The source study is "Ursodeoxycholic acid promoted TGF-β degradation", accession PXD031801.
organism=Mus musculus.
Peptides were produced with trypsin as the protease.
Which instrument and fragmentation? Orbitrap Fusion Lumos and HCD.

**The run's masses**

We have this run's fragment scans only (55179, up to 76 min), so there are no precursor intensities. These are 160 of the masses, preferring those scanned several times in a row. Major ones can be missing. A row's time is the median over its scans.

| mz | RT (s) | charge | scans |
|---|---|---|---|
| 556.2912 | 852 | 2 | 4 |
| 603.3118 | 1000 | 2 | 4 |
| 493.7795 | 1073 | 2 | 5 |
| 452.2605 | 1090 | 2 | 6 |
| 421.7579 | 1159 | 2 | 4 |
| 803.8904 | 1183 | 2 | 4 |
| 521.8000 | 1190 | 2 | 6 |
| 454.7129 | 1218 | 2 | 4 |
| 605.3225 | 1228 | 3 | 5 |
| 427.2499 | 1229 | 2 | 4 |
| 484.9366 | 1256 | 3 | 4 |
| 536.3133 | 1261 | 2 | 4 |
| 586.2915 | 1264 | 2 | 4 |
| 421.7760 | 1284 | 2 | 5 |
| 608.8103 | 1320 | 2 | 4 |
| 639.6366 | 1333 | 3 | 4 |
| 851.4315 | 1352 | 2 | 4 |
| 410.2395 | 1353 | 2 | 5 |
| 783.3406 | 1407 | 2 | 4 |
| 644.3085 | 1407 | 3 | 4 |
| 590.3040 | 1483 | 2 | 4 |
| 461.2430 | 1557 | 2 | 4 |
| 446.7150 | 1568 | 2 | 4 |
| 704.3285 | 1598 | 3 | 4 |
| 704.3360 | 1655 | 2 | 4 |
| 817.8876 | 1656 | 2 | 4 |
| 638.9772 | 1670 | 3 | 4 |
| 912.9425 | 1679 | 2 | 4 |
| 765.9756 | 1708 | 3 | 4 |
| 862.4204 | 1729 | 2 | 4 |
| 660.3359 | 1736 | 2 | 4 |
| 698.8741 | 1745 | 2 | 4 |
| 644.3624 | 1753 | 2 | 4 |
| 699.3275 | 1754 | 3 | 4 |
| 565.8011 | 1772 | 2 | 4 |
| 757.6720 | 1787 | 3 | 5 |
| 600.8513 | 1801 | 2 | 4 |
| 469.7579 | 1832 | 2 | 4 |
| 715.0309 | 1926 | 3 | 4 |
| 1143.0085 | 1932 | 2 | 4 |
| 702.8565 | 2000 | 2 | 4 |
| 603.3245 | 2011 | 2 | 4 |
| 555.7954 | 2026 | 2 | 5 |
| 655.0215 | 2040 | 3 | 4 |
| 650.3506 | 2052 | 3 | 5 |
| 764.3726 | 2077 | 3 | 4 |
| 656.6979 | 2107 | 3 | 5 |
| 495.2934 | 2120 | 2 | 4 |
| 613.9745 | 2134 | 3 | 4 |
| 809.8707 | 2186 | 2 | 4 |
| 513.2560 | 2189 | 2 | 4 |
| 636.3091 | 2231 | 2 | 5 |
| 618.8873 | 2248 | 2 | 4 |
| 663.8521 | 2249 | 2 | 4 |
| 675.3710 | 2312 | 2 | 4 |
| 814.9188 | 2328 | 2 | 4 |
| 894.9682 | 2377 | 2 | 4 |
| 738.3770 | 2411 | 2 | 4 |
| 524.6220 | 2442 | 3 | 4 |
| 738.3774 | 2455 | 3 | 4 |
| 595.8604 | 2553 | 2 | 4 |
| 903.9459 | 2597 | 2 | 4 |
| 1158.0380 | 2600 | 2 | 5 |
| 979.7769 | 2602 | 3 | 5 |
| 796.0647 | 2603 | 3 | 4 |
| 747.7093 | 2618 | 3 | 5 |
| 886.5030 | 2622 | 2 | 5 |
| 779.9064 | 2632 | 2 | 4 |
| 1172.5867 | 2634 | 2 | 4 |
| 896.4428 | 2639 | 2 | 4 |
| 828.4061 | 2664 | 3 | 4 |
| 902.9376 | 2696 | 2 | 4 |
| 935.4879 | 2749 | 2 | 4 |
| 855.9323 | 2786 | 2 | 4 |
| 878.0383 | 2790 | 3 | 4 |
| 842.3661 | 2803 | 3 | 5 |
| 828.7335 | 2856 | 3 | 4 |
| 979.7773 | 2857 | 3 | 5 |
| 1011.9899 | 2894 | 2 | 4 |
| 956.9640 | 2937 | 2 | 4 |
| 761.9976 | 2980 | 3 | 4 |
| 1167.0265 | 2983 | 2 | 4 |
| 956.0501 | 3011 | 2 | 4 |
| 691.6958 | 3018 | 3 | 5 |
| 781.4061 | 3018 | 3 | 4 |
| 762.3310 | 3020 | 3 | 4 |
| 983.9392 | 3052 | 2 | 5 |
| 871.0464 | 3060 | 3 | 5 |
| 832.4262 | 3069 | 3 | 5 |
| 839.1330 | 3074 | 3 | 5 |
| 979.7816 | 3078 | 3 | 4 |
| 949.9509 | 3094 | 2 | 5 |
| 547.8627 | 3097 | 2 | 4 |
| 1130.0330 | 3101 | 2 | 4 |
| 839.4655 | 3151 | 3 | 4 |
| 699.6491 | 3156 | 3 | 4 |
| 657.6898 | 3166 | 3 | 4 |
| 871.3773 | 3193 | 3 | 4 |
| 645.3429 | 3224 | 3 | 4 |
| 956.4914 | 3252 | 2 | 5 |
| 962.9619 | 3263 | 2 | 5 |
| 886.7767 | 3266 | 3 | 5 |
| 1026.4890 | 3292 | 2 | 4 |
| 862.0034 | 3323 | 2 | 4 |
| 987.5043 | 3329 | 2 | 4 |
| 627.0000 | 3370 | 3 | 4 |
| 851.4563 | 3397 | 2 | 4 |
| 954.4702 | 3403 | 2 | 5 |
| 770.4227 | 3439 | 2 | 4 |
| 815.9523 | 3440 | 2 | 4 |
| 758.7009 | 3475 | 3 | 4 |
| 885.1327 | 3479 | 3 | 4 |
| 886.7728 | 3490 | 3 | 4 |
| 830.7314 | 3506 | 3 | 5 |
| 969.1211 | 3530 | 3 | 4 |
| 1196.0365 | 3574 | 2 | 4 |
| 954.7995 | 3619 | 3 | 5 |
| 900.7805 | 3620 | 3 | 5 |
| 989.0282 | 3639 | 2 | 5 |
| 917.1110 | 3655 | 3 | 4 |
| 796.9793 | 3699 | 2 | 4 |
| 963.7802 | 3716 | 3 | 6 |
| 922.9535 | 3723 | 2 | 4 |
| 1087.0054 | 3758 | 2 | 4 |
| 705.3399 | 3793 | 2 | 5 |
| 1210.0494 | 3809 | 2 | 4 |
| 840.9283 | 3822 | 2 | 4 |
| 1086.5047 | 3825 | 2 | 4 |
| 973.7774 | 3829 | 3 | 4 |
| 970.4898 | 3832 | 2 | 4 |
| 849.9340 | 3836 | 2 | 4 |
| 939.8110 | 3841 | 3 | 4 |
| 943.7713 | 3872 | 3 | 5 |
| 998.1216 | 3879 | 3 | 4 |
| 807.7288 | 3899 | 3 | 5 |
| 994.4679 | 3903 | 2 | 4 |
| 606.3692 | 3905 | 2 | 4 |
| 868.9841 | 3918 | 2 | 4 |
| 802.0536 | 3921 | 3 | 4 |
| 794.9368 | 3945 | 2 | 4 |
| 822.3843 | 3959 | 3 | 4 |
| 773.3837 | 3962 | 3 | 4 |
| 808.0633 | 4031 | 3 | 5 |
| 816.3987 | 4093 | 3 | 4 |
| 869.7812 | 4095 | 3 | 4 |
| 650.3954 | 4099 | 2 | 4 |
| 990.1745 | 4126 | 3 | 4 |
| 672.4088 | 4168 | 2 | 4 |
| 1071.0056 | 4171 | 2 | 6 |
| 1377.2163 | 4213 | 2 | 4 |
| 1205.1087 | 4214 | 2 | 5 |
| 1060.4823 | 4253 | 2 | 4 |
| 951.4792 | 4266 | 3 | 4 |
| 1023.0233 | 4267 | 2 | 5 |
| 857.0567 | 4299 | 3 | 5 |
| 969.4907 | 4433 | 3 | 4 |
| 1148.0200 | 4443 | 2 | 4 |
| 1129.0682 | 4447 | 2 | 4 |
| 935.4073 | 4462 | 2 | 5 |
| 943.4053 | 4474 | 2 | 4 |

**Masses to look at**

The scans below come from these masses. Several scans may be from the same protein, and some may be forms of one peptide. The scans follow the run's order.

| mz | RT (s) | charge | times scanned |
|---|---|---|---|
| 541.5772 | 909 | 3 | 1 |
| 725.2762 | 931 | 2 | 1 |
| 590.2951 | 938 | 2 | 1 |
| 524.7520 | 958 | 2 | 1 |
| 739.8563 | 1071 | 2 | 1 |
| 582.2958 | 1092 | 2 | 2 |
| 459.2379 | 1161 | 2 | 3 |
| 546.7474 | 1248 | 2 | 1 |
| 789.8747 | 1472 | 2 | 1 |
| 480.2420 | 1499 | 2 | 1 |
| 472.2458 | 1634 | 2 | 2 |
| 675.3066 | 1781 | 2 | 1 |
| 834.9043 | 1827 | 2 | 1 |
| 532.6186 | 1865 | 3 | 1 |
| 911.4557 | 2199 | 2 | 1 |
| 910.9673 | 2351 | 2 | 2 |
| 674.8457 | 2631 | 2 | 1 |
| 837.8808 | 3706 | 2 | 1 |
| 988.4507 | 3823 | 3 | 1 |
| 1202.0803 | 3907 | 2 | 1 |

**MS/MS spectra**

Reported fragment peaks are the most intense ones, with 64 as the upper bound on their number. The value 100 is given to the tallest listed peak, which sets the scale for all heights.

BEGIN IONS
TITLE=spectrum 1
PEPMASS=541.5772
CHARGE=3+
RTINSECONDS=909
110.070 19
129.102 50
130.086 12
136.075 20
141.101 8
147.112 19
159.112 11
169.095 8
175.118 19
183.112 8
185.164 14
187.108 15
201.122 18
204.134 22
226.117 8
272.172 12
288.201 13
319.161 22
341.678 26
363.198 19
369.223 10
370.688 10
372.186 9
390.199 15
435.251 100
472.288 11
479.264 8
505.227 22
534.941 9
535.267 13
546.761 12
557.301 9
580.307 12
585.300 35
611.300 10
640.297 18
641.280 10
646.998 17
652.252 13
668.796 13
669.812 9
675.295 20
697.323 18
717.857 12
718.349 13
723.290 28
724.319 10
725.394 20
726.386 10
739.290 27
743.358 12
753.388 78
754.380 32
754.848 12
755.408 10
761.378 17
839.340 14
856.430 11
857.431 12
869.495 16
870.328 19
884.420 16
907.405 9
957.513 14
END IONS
Peak annotations: y1-18 (129.102), y1-17 (130.086), y1 (147.112), y2-17 (187.108), y2 (204.134), y3 (319.161), b6(2+) (341.678), y4-18 (372.186), y4 (390.199), y5 (505.227), a5 (557.301), b5 (585.300), y6 (652.252), y7-64 (675.295), a7 (725.394), y7 (739.290), b7 (753.388), a8 (856.430), a8 13C (857.431), y8 (870.328), b8 (884.420)
Peptide: LGREEPAMSM(+15.99)DAN(+0.98)GK 95%

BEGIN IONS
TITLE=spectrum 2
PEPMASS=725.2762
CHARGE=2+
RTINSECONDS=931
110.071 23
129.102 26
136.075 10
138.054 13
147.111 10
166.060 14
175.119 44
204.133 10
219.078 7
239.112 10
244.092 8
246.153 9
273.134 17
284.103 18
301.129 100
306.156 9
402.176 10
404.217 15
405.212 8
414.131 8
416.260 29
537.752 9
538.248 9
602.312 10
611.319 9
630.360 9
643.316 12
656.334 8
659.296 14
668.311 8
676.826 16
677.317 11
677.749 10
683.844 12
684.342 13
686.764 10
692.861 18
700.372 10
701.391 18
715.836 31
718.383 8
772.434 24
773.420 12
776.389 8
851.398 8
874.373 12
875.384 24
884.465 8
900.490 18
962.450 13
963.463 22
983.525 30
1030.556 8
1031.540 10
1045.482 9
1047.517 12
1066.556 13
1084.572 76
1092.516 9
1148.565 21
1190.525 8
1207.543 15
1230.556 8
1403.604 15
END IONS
Peak annotations: nothing assigned
Peptide: unidentified

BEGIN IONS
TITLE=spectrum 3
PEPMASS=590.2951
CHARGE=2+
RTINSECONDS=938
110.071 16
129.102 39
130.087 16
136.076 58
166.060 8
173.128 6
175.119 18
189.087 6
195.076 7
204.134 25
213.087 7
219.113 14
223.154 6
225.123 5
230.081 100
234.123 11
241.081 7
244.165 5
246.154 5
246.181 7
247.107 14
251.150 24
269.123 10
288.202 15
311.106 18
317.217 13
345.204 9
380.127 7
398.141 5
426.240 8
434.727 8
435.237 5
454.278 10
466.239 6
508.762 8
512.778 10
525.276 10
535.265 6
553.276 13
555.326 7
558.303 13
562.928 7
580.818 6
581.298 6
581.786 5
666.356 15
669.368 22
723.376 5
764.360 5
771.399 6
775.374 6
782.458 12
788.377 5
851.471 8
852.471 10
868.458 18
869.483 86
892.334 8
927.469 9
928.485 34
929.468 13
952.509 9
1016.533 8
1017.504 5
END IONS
Peak annotations: imm(H) (110.071), y1-18 (129.102), y1-17 (130.087), imm(Y) (136.076), y2 (204.134), b2-64 (247.107), b2 (311.106), y3 (317.217), b3-18 (380.127), b3 (398.141), y8-18(2+) (426.240), y4 (454.278), int INTH (466.239), y9(2+) (508.762), y5 (555.326), precursor-17(2+) (581.786), y6 (669.368), y7 (782.458), y8-18 (851.471), y8 (869.483)
Peptide: YM(+15.99)SINTHLGK 99%

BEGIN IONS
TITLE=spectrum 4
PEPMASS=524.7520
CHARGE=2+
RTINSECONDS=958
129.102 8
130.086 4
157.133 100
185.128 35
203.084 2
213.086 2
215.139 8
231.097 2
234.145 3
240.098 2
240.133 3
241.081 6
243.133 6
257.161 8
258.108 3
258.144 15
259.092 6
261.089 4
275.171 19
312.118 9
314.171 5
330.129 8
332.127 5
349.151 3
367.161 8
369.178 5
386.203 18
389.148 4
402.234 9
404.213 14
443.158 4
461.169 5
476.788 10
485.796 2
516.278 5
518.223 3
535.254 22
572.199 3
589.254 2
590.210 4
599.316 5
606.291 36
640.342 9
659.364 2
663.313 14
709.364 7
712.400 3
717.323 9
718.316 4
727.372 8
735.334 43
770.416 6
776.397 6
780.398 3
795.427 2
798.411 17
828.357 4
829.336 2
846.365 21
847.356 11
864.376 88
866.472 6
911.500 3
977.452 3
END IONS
Peak annotations: y1-18 (129.102), y1-17 (130.086), a2 (157.133), b2 (185.128), int AM (203.084), int LE-28 (215.139), int EE-28 (231.097), int EQ-18 (240.098), int EE-18 (241.081), int LE (243.133), y2-18 (257.161), int EQ (258.108), y2-17 (258.144), int EE (259.092), int ME (261.089), y2 (275.171), int EEA-18 (312.118), b3 (314.171), int EEA (330.129), int EAM (332.127), y3-18 (386.203), int MEQ (389.148), y3 (404.213), int EEAM (461.169), y4-17 (518.223), y4 (535.254), y5 (606.291), y6-18 (717.323), y6 (735.334), y7-18 (846.365), y7-17 (847.356), y7 (864.376), y8 (977.452)
Peptide: ALEEAMEQK 99%

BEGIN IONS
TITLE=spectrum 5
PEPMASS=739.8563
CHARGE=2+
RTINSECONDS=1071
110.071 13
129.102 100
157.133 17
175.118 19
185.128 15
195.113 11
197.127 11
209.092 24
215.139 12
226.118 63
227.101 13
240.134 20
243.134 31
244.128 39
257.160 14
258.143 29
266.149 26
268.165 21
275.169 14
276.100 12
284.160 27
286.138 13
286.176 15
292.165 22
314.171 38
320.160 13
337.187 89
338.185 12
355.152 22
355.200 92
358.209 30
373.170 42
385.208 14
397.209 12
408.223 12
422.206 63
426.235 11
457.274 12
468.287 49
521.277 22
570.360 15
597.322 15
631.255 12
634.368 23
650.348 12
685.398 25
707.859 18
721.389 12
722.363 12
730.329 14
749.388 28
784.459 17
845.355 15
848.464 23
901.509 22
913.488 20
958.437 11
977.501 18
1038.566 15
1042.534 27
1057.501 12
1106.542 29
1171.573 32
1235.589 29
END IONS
Peak annotations: y1-18 (129.102), b2-18 (226.118), b2-17 (227.101), b2 (244.128), y2-18 (257.160), y2-17 (258.143), y2 (275.169), y3-64 (358.209), b3 (373.170), y3 (422.206), y4 (521.277), y5-64 (570.360), b5 (631.255), y5 (634.368), precursor-64(2+) (707.859), b6 (730.329), y6 (749.388), y7-64 (784.459), b7 (845.355), y7 (848.464), b8 (958.437), y8 (977.501), b9 (1057.501), y9 (1106.542), y10 (1235.589)
Peptide: DKEEEVDLVM(+15.99)QK 99%

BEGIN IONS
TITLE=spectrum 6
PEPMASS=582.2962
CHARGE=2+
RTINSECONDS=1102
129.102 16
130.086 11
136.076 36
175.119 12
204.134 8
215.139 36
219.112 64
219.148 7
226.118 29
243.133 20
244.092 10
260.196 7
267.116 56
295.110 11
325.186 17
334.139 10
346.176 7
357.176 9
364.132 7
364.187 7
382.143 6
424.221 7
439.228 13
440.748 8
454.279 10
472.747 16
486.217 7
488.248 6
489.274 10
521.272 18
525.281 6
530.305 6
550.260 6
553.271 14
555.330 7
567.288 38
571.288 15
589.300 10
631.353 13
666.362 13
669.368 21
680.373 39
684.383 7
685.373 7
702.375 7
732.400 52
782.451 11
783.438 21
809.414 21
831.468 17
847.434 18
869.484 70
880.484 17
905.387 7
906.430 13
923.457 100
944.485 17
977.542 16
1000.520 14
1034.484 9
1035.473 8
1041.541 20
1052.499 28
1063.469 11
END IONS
Relative to scan 3, the neutral mass is about 16.00 Da lighter. Recurring here: scan 3's y2, y4, y5, y6, y7 and y8. Moved by the same mass: scan 3's b2 to 295.110, b3 to 382.143.
Peak annotations: y1-18 (129.102), y1-17 (130.086), imm(Y) (136.076), y2 (204.134), a2 (267.116), b2 (295.110), b3-18 (364.132), b3 (382.143), y4 (454.279), y5 (555.330), y6 (669.368), y7 (782.451), y8 (869.484), y9 (1000.520)
Peptide: YMSINTHLGK 99%
Likely interfering peptide: GEFVTTVQQR/2 at m/z 582.80, with y1 (175.119), b3 (334.139), y4 (530.305), y5 (631.353), y6 (732.400), y7 (831.468)

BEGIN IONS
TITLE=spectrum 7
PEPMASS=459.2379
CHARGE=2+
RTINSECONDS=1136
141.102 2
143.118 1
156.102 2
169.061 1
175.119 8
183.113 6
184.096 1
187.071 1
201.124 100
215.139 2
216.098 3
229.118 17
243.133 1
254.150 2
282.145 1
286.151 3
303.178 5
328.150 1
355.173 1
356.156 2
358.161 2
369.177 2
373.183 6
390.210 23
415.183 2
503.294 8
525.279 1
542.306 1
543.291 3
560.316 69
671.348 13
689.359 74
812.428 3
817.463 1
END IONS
Peak annotations: int EG-18 (169.061), y1 (175.119), int EG (187.071), a2 (201.124), int LE-28 (215.139), int SQ (216.098), b2 (229.118), int LE (243.133), y2-17 (286.151), y2 (303.178), b3 (358.161), y3-17 (373.183), y3 (390.210), b4 (415.183), y4 (503.294), y5-18 (542.306), y5-17 (543.291), y5 (560.316), y6-18 (671.348), y6 (689.359)
Peptide: DLEGLSQR 99%

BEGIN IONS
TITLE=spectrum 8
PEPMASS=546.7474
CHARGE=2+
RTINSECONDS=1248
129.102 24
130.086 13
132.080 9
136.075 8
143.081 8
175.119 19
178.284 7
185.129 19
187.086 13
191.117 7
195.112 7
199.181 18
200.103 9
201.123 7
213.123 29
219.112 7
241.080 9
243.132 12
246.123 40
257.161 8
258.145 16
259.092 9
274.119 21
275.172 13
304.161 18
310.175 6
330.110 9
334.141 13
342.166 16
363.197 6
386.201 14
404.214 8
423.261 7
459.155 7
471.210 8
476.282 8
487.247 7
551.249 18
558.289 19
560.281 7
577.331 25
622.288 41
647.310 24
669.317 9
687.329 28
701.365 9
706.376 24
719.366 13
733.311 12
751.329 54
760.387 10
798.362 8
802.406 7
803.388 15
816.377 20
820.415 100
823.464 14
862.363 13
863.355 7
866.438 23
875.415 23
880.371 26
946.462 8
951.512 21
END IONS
Peak annotations: y1-18 (129.102), y1-17 (130.086), a2 (185.129), b2-18 (195.112), b2 (213.123), y2-18 (257.161), y2-17 (258.145), y2 (275.172), b3 (342.166), y3-18 (386.201), y3 (404.214), b4 (471.210), y4-64 (487.247), y4 (551.249), y5-64 (558.289), y5 (622.288), y6-64 (687.329), y6-18 (733.311), y6 (751.329), y7-64 (816.377), y7-18 (862.363), y7 (880.371)
Peptide: (+27.99)-ALEEAM(+15.99)EQK 90%

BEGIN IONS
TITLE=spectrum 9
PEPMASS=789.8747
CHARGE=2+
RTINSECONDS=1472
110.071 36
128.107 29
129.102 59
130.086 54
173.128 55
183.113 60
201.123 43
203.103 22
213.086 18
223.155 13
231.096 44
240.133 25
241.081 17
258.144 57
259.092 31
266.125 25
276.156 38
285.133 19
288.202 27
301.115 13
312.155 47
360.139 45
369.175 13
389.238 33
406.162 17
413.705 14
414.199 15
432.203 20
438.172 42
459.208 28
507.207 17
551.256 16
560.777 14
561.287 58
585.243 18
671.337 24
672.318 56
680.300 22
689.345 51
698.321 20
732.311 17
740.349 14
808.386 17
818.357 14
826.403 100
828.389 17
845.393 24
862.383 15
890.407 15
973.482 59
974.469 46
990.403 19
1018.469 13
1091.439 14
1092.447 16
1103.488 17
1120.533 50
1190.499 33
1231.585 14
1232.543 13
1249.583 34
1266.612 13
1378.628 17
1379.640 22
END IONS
Peak annotations: imm(H) (110.071), y1-18 (129.102), y1-17 (130.086), a2 (173.128), b2-18 (183.113), b2 (201.123), int TE-28 (203.103), int TE-18 (213.086), int TE (231.096), int EE-18 (241.081), y2-18 (258.144), int EE (259.092), int HQ (266.125), y2 (276.156), int FH (285.133), int QGD (301.115), b3-18 (312.155), int TEE (360.139), y3 (389.238), int EEF (406.162), y7(2+) (413.705), int QGDI (414.199), int FFH (432.203), int HQGD (438.172), b4 (459.208), int TEEF (507.207), y9(2+) (560.777), y5 (561.287), y6-18 (671.337), y6-17 (672.318), y6 (689.345), y12(2+) (740.349), y7-18 (808.386), y7 (826.403), b7 (890.407), y8 (973.482), b8 (1018.469), y9 (1120.533), b10 (1190.499), y10-18 (1231.585), y10-17 (1232.543), y10 (1249.583), y11 (1378.628), y11 13C (1379.640)
Peptide: VTEEFFHQGDIEK 99%

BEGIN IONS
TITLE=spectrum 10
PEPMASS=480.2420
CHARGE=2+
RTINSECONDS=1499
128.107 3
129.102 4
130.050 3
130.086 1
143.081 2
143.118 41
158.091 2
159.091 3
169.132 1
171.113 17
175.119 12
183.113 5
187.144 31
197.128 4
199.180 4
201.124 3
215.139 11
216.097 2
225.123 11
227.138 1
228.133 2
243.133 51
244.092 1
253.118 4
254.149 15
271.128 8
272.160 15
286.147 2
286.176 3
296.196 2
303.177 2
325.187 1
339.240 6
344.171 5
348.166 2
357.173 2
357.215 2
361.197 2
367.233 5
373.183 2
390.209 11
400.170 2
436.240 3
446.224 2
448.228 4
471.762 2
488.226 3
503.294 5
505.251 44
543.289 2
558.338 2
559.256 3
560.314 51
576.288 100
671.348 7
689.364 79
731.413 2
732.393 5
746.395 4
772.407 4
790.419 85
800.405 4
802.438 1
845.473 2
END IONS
Compared with scan 7, the neutral mass is about 42.01 Da heavier. Shared peaks include that scan's y1, y2, y3, y4, y5 and y6. Moved by the same mass: that scan's b2 to 271.128, b3 to 400.170.
Peak annotations: a1 (130.050), y1-17 (158.091), y1 (175.119), a2 (243.133), b2-18 (253.118), b2 (271.128), y2-17 (286.147), y2 (303.177), y3-17 (373.183), y3 (390.209), b3 (400.170), y4 (503.294), y5-17 (543.289), y5 (560.314), y6-18 (671.348), y6 (689.364), y7 (802.438)
Peptide: (+42.01)-DLEGLSQR 85%

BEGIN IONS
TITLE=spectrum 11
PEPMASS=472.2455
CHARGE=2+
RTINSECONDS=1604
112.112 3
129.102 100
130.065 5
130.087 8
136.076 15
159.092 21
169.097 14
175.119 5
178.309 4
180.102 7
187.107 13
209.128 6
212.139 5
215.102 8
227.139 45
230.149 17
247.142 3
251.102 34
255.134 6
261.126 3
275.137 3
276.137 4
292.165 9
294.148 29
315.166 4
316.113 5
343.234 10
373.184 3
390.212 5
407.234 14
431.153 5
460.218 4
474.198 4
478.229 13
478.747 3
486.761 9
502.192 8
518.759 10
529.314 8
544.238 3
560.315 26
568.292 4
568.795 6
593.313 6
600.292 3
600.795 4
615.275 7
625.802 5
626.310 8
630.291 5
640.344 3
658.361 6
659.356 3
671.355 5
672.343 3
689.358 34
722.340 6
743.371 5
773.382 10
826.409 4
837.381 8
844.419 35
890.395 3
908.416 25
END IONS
Compared with scan 7, the neutral mass is about 26.02 Da heavier. Recurring here: that scan's y1, y3, y5 and y6. Moved by the same mass: that scan's b2 to 255.134.
Peak annotations: y1 (175.119), a2 (227.139), b2 (255.134), y3-17 (373.184), y3 (390.212), y5 (560.315), y6 (689.358)
Peptide: (+26.02)-DLEGLSQR 55%

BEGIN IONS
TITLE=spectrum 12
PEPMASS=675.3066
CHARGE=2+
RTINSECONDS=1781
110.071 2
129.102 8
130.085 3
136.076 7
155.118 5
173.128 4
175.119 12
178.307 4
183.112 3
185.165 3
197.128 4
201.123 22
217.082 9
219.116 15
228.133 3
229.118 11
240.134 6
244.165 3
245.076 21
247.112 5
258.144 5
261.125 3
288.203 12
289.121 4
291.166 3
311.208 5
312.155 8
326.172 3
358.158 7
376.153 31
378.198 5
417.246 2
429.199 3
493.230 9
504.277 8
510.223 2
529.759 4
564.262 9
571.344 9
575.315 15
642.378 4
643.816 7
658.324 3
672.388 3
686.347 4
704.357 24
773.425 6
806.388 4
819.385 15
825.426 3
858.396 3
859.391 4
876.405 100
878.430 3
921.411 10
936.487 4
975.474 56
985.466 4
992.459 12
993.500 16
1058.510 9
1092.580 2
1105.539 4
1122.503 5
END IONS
Peak annotations: y1-18 (129.102), y1-17 (130.085), a2 (217.082), b2 (245.076), y3 (291.166), b3 (358.158), y4 (378.198), b4 (429.199), y5 (493.230), y6 (564.262), y8 (806.388), y9 (921.411), y10 (992.459), y11 (1105.539)
Peptide: DELADEIAN(+0.98)SSGK 99%

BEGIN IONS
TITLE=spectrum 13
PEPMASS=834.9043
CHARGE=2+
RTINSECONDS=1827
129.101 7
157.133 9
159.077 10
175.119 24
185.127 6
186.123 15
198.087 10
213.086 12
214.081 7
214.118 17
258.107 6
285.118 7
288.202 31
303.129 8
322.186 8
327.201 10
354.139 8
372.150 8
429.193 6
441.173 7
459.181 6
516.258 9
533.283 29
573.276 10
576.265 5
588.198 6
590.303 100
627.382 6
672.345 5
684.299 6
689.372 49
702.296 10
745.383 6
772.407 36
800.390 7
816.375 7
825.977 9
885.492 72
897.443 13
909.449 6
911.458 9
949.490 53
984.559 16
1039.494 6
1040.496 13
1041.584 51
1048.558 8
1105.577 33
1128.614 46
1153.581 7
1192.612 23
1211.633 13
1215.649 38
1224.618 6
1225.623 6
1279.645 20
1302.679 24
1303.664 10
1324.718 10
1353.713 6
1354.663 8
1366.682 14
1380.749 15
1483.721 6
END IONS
Peak annotations: b2 (159.077), y1 (175.119), b3-18 (198.087), b4-18 (285.118), b4 (303.129), y2 (322.186), b5-18 (372.150), b6-18 (459.181), y4-17 (516.258), y4 (533.283), y5-17 (573.276), y5 (590.303), y6-17 (672.345), y6 (689.372), y7-64 (772.407), y8-64 (885.492), y8 (949.490), y9-64 (984.559), y10-64 (1041.584), y9 (1048.558), y10 (1105.577), y11-64 (1128.614), y11 (1192.612), y12-64 (1215.649), y12 (1279.645), y13-64 (1302.679), y13 (1366.682)
Peptide: GTGSSSSGVLM(+15.99)VGPNFR 99%

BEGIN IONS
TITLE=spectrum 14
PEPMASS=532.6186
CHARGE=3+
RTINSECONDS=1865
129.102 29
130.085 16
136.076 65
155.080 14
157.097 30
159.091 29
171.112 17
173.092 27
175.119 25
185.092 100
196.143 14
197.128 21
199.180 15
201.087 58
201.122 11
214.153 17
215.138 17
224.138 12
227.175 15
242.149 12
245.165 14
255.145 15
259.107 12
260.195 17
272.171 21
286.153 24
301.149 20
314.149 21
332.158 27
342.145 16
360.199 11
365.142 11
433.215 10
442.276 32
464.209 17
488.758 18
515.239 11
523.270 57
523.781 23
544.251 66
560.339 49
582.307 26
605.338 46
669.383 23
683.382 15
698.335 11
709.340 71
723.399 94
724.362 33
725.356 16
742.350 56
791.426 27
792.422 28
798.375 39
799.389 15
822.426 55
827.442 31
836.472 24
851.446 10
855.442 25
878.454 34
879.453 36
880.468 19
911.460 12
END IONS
Peak annotations: y1-18 (129.102), y1-17 (130.085), imm(Y) (136.076), y2 (260.195), int SNV (301.149), int YSN (365.142), int EFR (433.215), int YSNV (464.209), b4-18 (544.251), y5 (560.339), y11(2+) (669.383), y6 (723.399), b12(2+) (725.356), b6-18 (742.350), y7 (836.472), b7-18 (855.442)
Peptide: EEFRPTIYSNVIK 90%

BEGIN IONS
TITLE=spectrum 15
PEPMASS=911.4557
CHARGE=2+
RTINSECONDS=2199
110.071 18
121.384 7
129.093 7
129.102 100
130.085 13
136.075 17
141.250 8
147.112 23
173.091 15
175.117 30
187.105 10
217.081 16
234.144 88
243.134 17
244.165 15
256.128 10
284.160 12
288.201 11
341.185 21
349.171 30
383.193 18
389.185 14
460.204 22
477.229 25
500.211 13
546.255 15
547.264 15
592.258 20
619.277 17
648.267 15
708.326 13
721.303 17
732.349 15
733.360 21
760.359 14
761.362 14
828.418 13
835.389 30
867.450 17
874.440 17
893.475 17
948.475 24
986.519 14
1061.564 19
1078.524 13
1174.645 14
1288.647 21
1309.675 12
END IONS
Peak annotations: y1-18 (129.102), y1-17 (130.085), y1 (147.112), y2 (234.144), y3 (349.171), y4-17 (460.204), y4 (477.229), y5 (592.258), y6 (721.303), y11 (1288.647)
Peptide: KFEEDLLLLEDQN(+0.98)SK 99%

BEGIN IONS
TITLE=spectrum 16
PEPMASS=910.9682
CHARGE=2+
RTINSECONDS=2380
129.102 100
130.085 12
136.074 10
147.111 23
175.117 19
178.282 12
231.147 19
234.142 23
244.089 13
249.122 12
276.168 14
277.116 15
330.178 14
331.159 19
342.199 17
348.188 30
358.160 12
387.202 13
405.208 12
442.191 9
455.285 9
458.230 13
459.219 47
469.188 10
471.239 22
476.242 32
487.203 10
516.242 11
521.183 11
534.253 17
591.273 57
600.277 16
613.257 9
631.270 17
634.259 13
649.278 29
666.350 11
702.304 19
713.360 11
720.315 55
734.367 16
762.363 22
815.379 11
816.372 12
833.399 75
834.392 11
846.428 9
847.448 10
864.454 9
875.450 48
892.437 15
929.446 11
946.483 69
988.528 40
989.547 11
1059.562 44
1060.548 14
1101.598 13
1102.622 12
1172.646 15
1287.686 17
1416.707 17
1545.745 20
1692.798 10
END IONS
Against scan 15, this peptide measures about 0.97 Da lighter. The peaks in common include scan 15's y1 and y2. Shifted by that mass: that scan's y3 to 348.188, y4 to 476.242, y5 to 591.273, y6 to 720.315, y11 to 1287.686.
Peak annotations: y1-18 (129.102), y1-17 (130.085), y1 (147.111), y2 (234.142), int DQ (244.089), int FE-28 (249.122), b2 (276.168), int FE (277.116), y3-18 (330.178), y3-17 (331.159), int DLL (342.199), y3 (348.188), int EDL (358.160), b3-18 (387.202), b3 (405.208), int DLLL (455.285), y4-18 (458.230), y4-17 (459.219), int EDLL (471.239), y4 (476.242), int EEDL (487.203), b4-18 (516.242), int FEED (521.183), b4 (534.253), y5 (591.273), b5-18 (631.270), b5 (649.278), y6-18 (702.304), y6 (720.315), a6 (734.367), b6 (762.363), y7-18 (815.379), y7-17 (816.372), y7 (833.399), a7 (847.448), b7 (875.450), y8-17 (929.446), y8 (946.483), b8 (988.528), y9 (1059.562), b9 (1101.598), y10 (1172.646), y11 (1287.686), y12 (1416.707), y13 (1545.745), y14 (1692.798)
Peptide: KFEEDLLLLEDQNSK 99%

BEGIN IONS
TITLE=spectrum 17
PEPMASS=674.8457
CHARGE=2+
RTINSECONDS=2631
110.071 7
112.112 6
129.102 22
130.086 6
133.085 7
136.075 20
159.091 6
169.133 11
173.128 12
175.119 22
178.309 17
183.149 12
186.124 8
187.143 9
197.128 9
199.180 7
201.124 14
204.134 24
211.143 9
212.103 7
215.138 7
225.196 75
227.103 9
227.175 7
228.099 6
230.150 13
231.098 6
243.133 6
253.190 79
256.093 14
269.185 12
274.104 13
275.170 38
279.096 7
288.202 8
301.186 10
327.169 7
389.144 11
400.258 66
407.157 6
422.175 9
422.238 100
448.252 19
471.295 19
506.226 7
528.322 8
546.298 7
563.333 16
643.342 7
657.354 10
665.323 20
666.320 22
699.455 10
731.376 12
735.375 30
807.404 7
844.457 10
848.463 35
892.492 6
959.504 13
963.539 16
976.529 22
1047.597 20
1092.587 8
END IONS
Peak annotations: y1 (175.119), b3-18 (256.093), b3 (274.104), y5-17 (546.298), y5 (563.333), y7 (735.375), y8 (848.463), y9-17 (959.504), y9 (976.529)
Peptide: DGTVQLGDFGIAR 99%

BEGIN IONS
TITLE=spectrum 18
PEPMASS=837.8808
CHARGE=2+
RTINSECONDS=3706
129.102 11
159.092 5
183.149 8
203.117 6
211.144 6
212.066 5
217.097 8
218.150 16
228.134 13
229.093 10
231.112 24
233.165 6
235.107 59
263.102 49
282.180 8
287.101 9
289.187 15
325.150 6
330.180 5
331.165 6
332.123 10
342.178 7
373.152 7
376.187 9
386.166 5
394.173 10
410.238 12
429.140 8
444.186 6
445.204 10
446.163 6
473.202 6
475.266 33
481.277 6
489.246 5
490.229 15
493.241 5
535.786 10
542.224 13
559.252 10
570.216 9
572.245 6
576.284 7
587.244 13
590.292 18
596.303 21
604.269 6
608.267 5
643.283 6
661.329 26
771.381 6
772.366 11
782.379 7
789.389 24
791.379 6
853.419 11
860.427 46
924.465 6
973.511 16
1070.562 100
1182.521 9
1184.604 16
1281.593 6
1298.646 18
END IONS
Peak annotations: y1-18 (129.102), a2 (203.117), b2 (231.112), b3 (394.173), b4 (493.241), b5 (608.267), y7 (791.379), y10 (1182.521), y11 (1281.593)
Peptide: (+26.02)-FGYVDFESAEDLEK 35%

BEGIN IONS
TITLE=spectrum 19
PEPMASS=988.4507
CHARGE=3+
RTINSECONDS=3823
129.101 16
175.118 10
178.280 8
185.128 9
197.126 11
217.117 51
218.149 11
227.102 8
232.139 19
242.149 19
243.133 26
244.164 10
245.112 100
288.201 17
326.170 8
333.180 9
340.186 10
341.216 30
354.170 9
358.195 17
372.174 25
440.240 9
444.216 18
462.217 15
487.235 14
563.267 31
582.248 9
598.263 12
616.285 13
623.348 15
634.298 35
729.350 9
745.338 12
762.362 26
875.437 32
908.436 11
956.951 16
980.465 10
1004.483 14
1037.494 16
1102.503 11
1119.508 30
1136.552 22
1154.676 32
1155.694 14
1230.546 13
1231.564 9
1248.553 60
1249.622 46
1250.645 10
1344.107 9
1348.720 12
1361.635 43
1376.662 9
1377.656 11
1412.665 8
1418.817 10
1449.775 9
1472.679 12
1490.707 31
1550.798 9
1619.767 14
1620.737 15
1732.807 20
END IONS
Peak annotations: y1-18 (129.101), y2 (218.149), y3 (333.180), int LEE (372.174), y4-18 (444.216), y4 (462.217), y5 (563.267), b10(2+) (616.285), y6 (634.298), y7-17 (745.338), y7 (762.362), y8 (875.437), b16(2+) (980.465), y9 (1004.483), y10-17 (1102.503), y10 (1119.508), y11-18 (1230.546), b10 (1231.564), y11 (1248.553), y12 (1361.635), y13-18 (1472.679), y13 (1490.707), y15 (1732.807)
Peptide: EQQVEEMKTQLEELEDELQATEDAK 90%

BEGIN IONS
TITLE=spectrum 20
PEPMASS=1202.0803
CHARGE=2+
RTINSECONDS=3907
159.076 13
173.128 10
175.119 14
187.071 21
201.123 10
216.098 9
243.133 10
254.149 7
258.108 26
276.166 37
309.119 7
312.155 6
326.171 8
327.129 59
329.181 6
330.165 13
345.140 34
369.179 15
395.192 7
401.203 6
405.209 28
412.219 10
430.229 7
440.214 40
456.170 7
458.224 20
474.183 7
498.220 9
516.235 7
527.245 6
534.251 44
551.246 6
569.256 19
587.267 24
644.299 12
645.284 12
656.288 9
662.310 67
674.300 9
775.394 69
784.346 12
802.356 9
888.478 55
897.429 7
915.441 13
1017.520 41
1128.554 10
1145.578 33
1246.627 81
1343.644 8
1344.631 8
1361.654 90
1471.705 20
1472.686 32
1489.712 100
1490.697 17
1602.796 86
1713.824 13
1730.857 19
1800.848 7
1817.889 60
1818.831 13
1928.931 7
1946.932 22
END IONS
Peak annotations: nothing assigned
Peptide: none found

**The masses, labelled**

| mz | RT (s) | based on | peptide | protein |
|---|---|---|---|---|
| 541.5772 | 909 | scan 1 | LGREEPAMSM(+15.99)DAN(+0.98)GK | Copb2 |
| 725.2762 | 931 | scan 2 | no label | - |
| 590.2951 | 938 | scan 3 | YM(+15.99)SINTHLGK | - |
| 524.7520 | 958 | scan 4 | ALEEAMEQK | - |
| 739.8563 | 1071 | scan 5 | DKEEEVDLVM(+15.99)QK | - |
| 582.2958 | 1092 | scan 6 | YMSINTHLGK | - |
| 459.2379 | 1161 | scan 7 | DLEGLSQR | - |
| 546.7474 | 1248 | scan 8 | (+27.99)-ALEEAM(+15.99)EQK | - |
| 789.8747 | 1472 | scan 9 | VTEEFFHQGDIEK | - |
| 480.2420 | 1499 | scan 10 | (+42.01)-DLEGLSQR | - |
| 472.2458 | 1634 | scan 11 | (+26.02)-DLEGLSQR (uncertain) | - |
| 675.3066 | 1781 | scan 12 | DELADEIAN(+0.98)SSGK | - |
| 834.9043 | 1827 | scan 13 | GTGSSSSGVLM(+15.99)VGPNFR | - |
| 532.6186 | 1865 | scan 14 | EEFRPTIYSNVIK | - |
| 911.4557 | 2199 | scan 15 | KFEEDLLLLEDQN(+0.98)SK | - |
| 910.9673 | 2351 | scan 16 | KFEEDLLLLEDQNSK | - |
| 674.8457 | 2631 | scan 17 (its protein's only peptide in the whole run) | DGTVQLGDFGIAR | Nek1 (rests on one peptide) |
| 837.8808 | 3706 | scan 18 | (+26.02)-FGYVDFESAEDLEK (only a guess) | - |
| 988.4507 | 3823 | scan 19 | EQQVEEMKTQLEELEDELQATEDAK | - |
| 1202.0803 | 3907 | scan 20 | no label | - |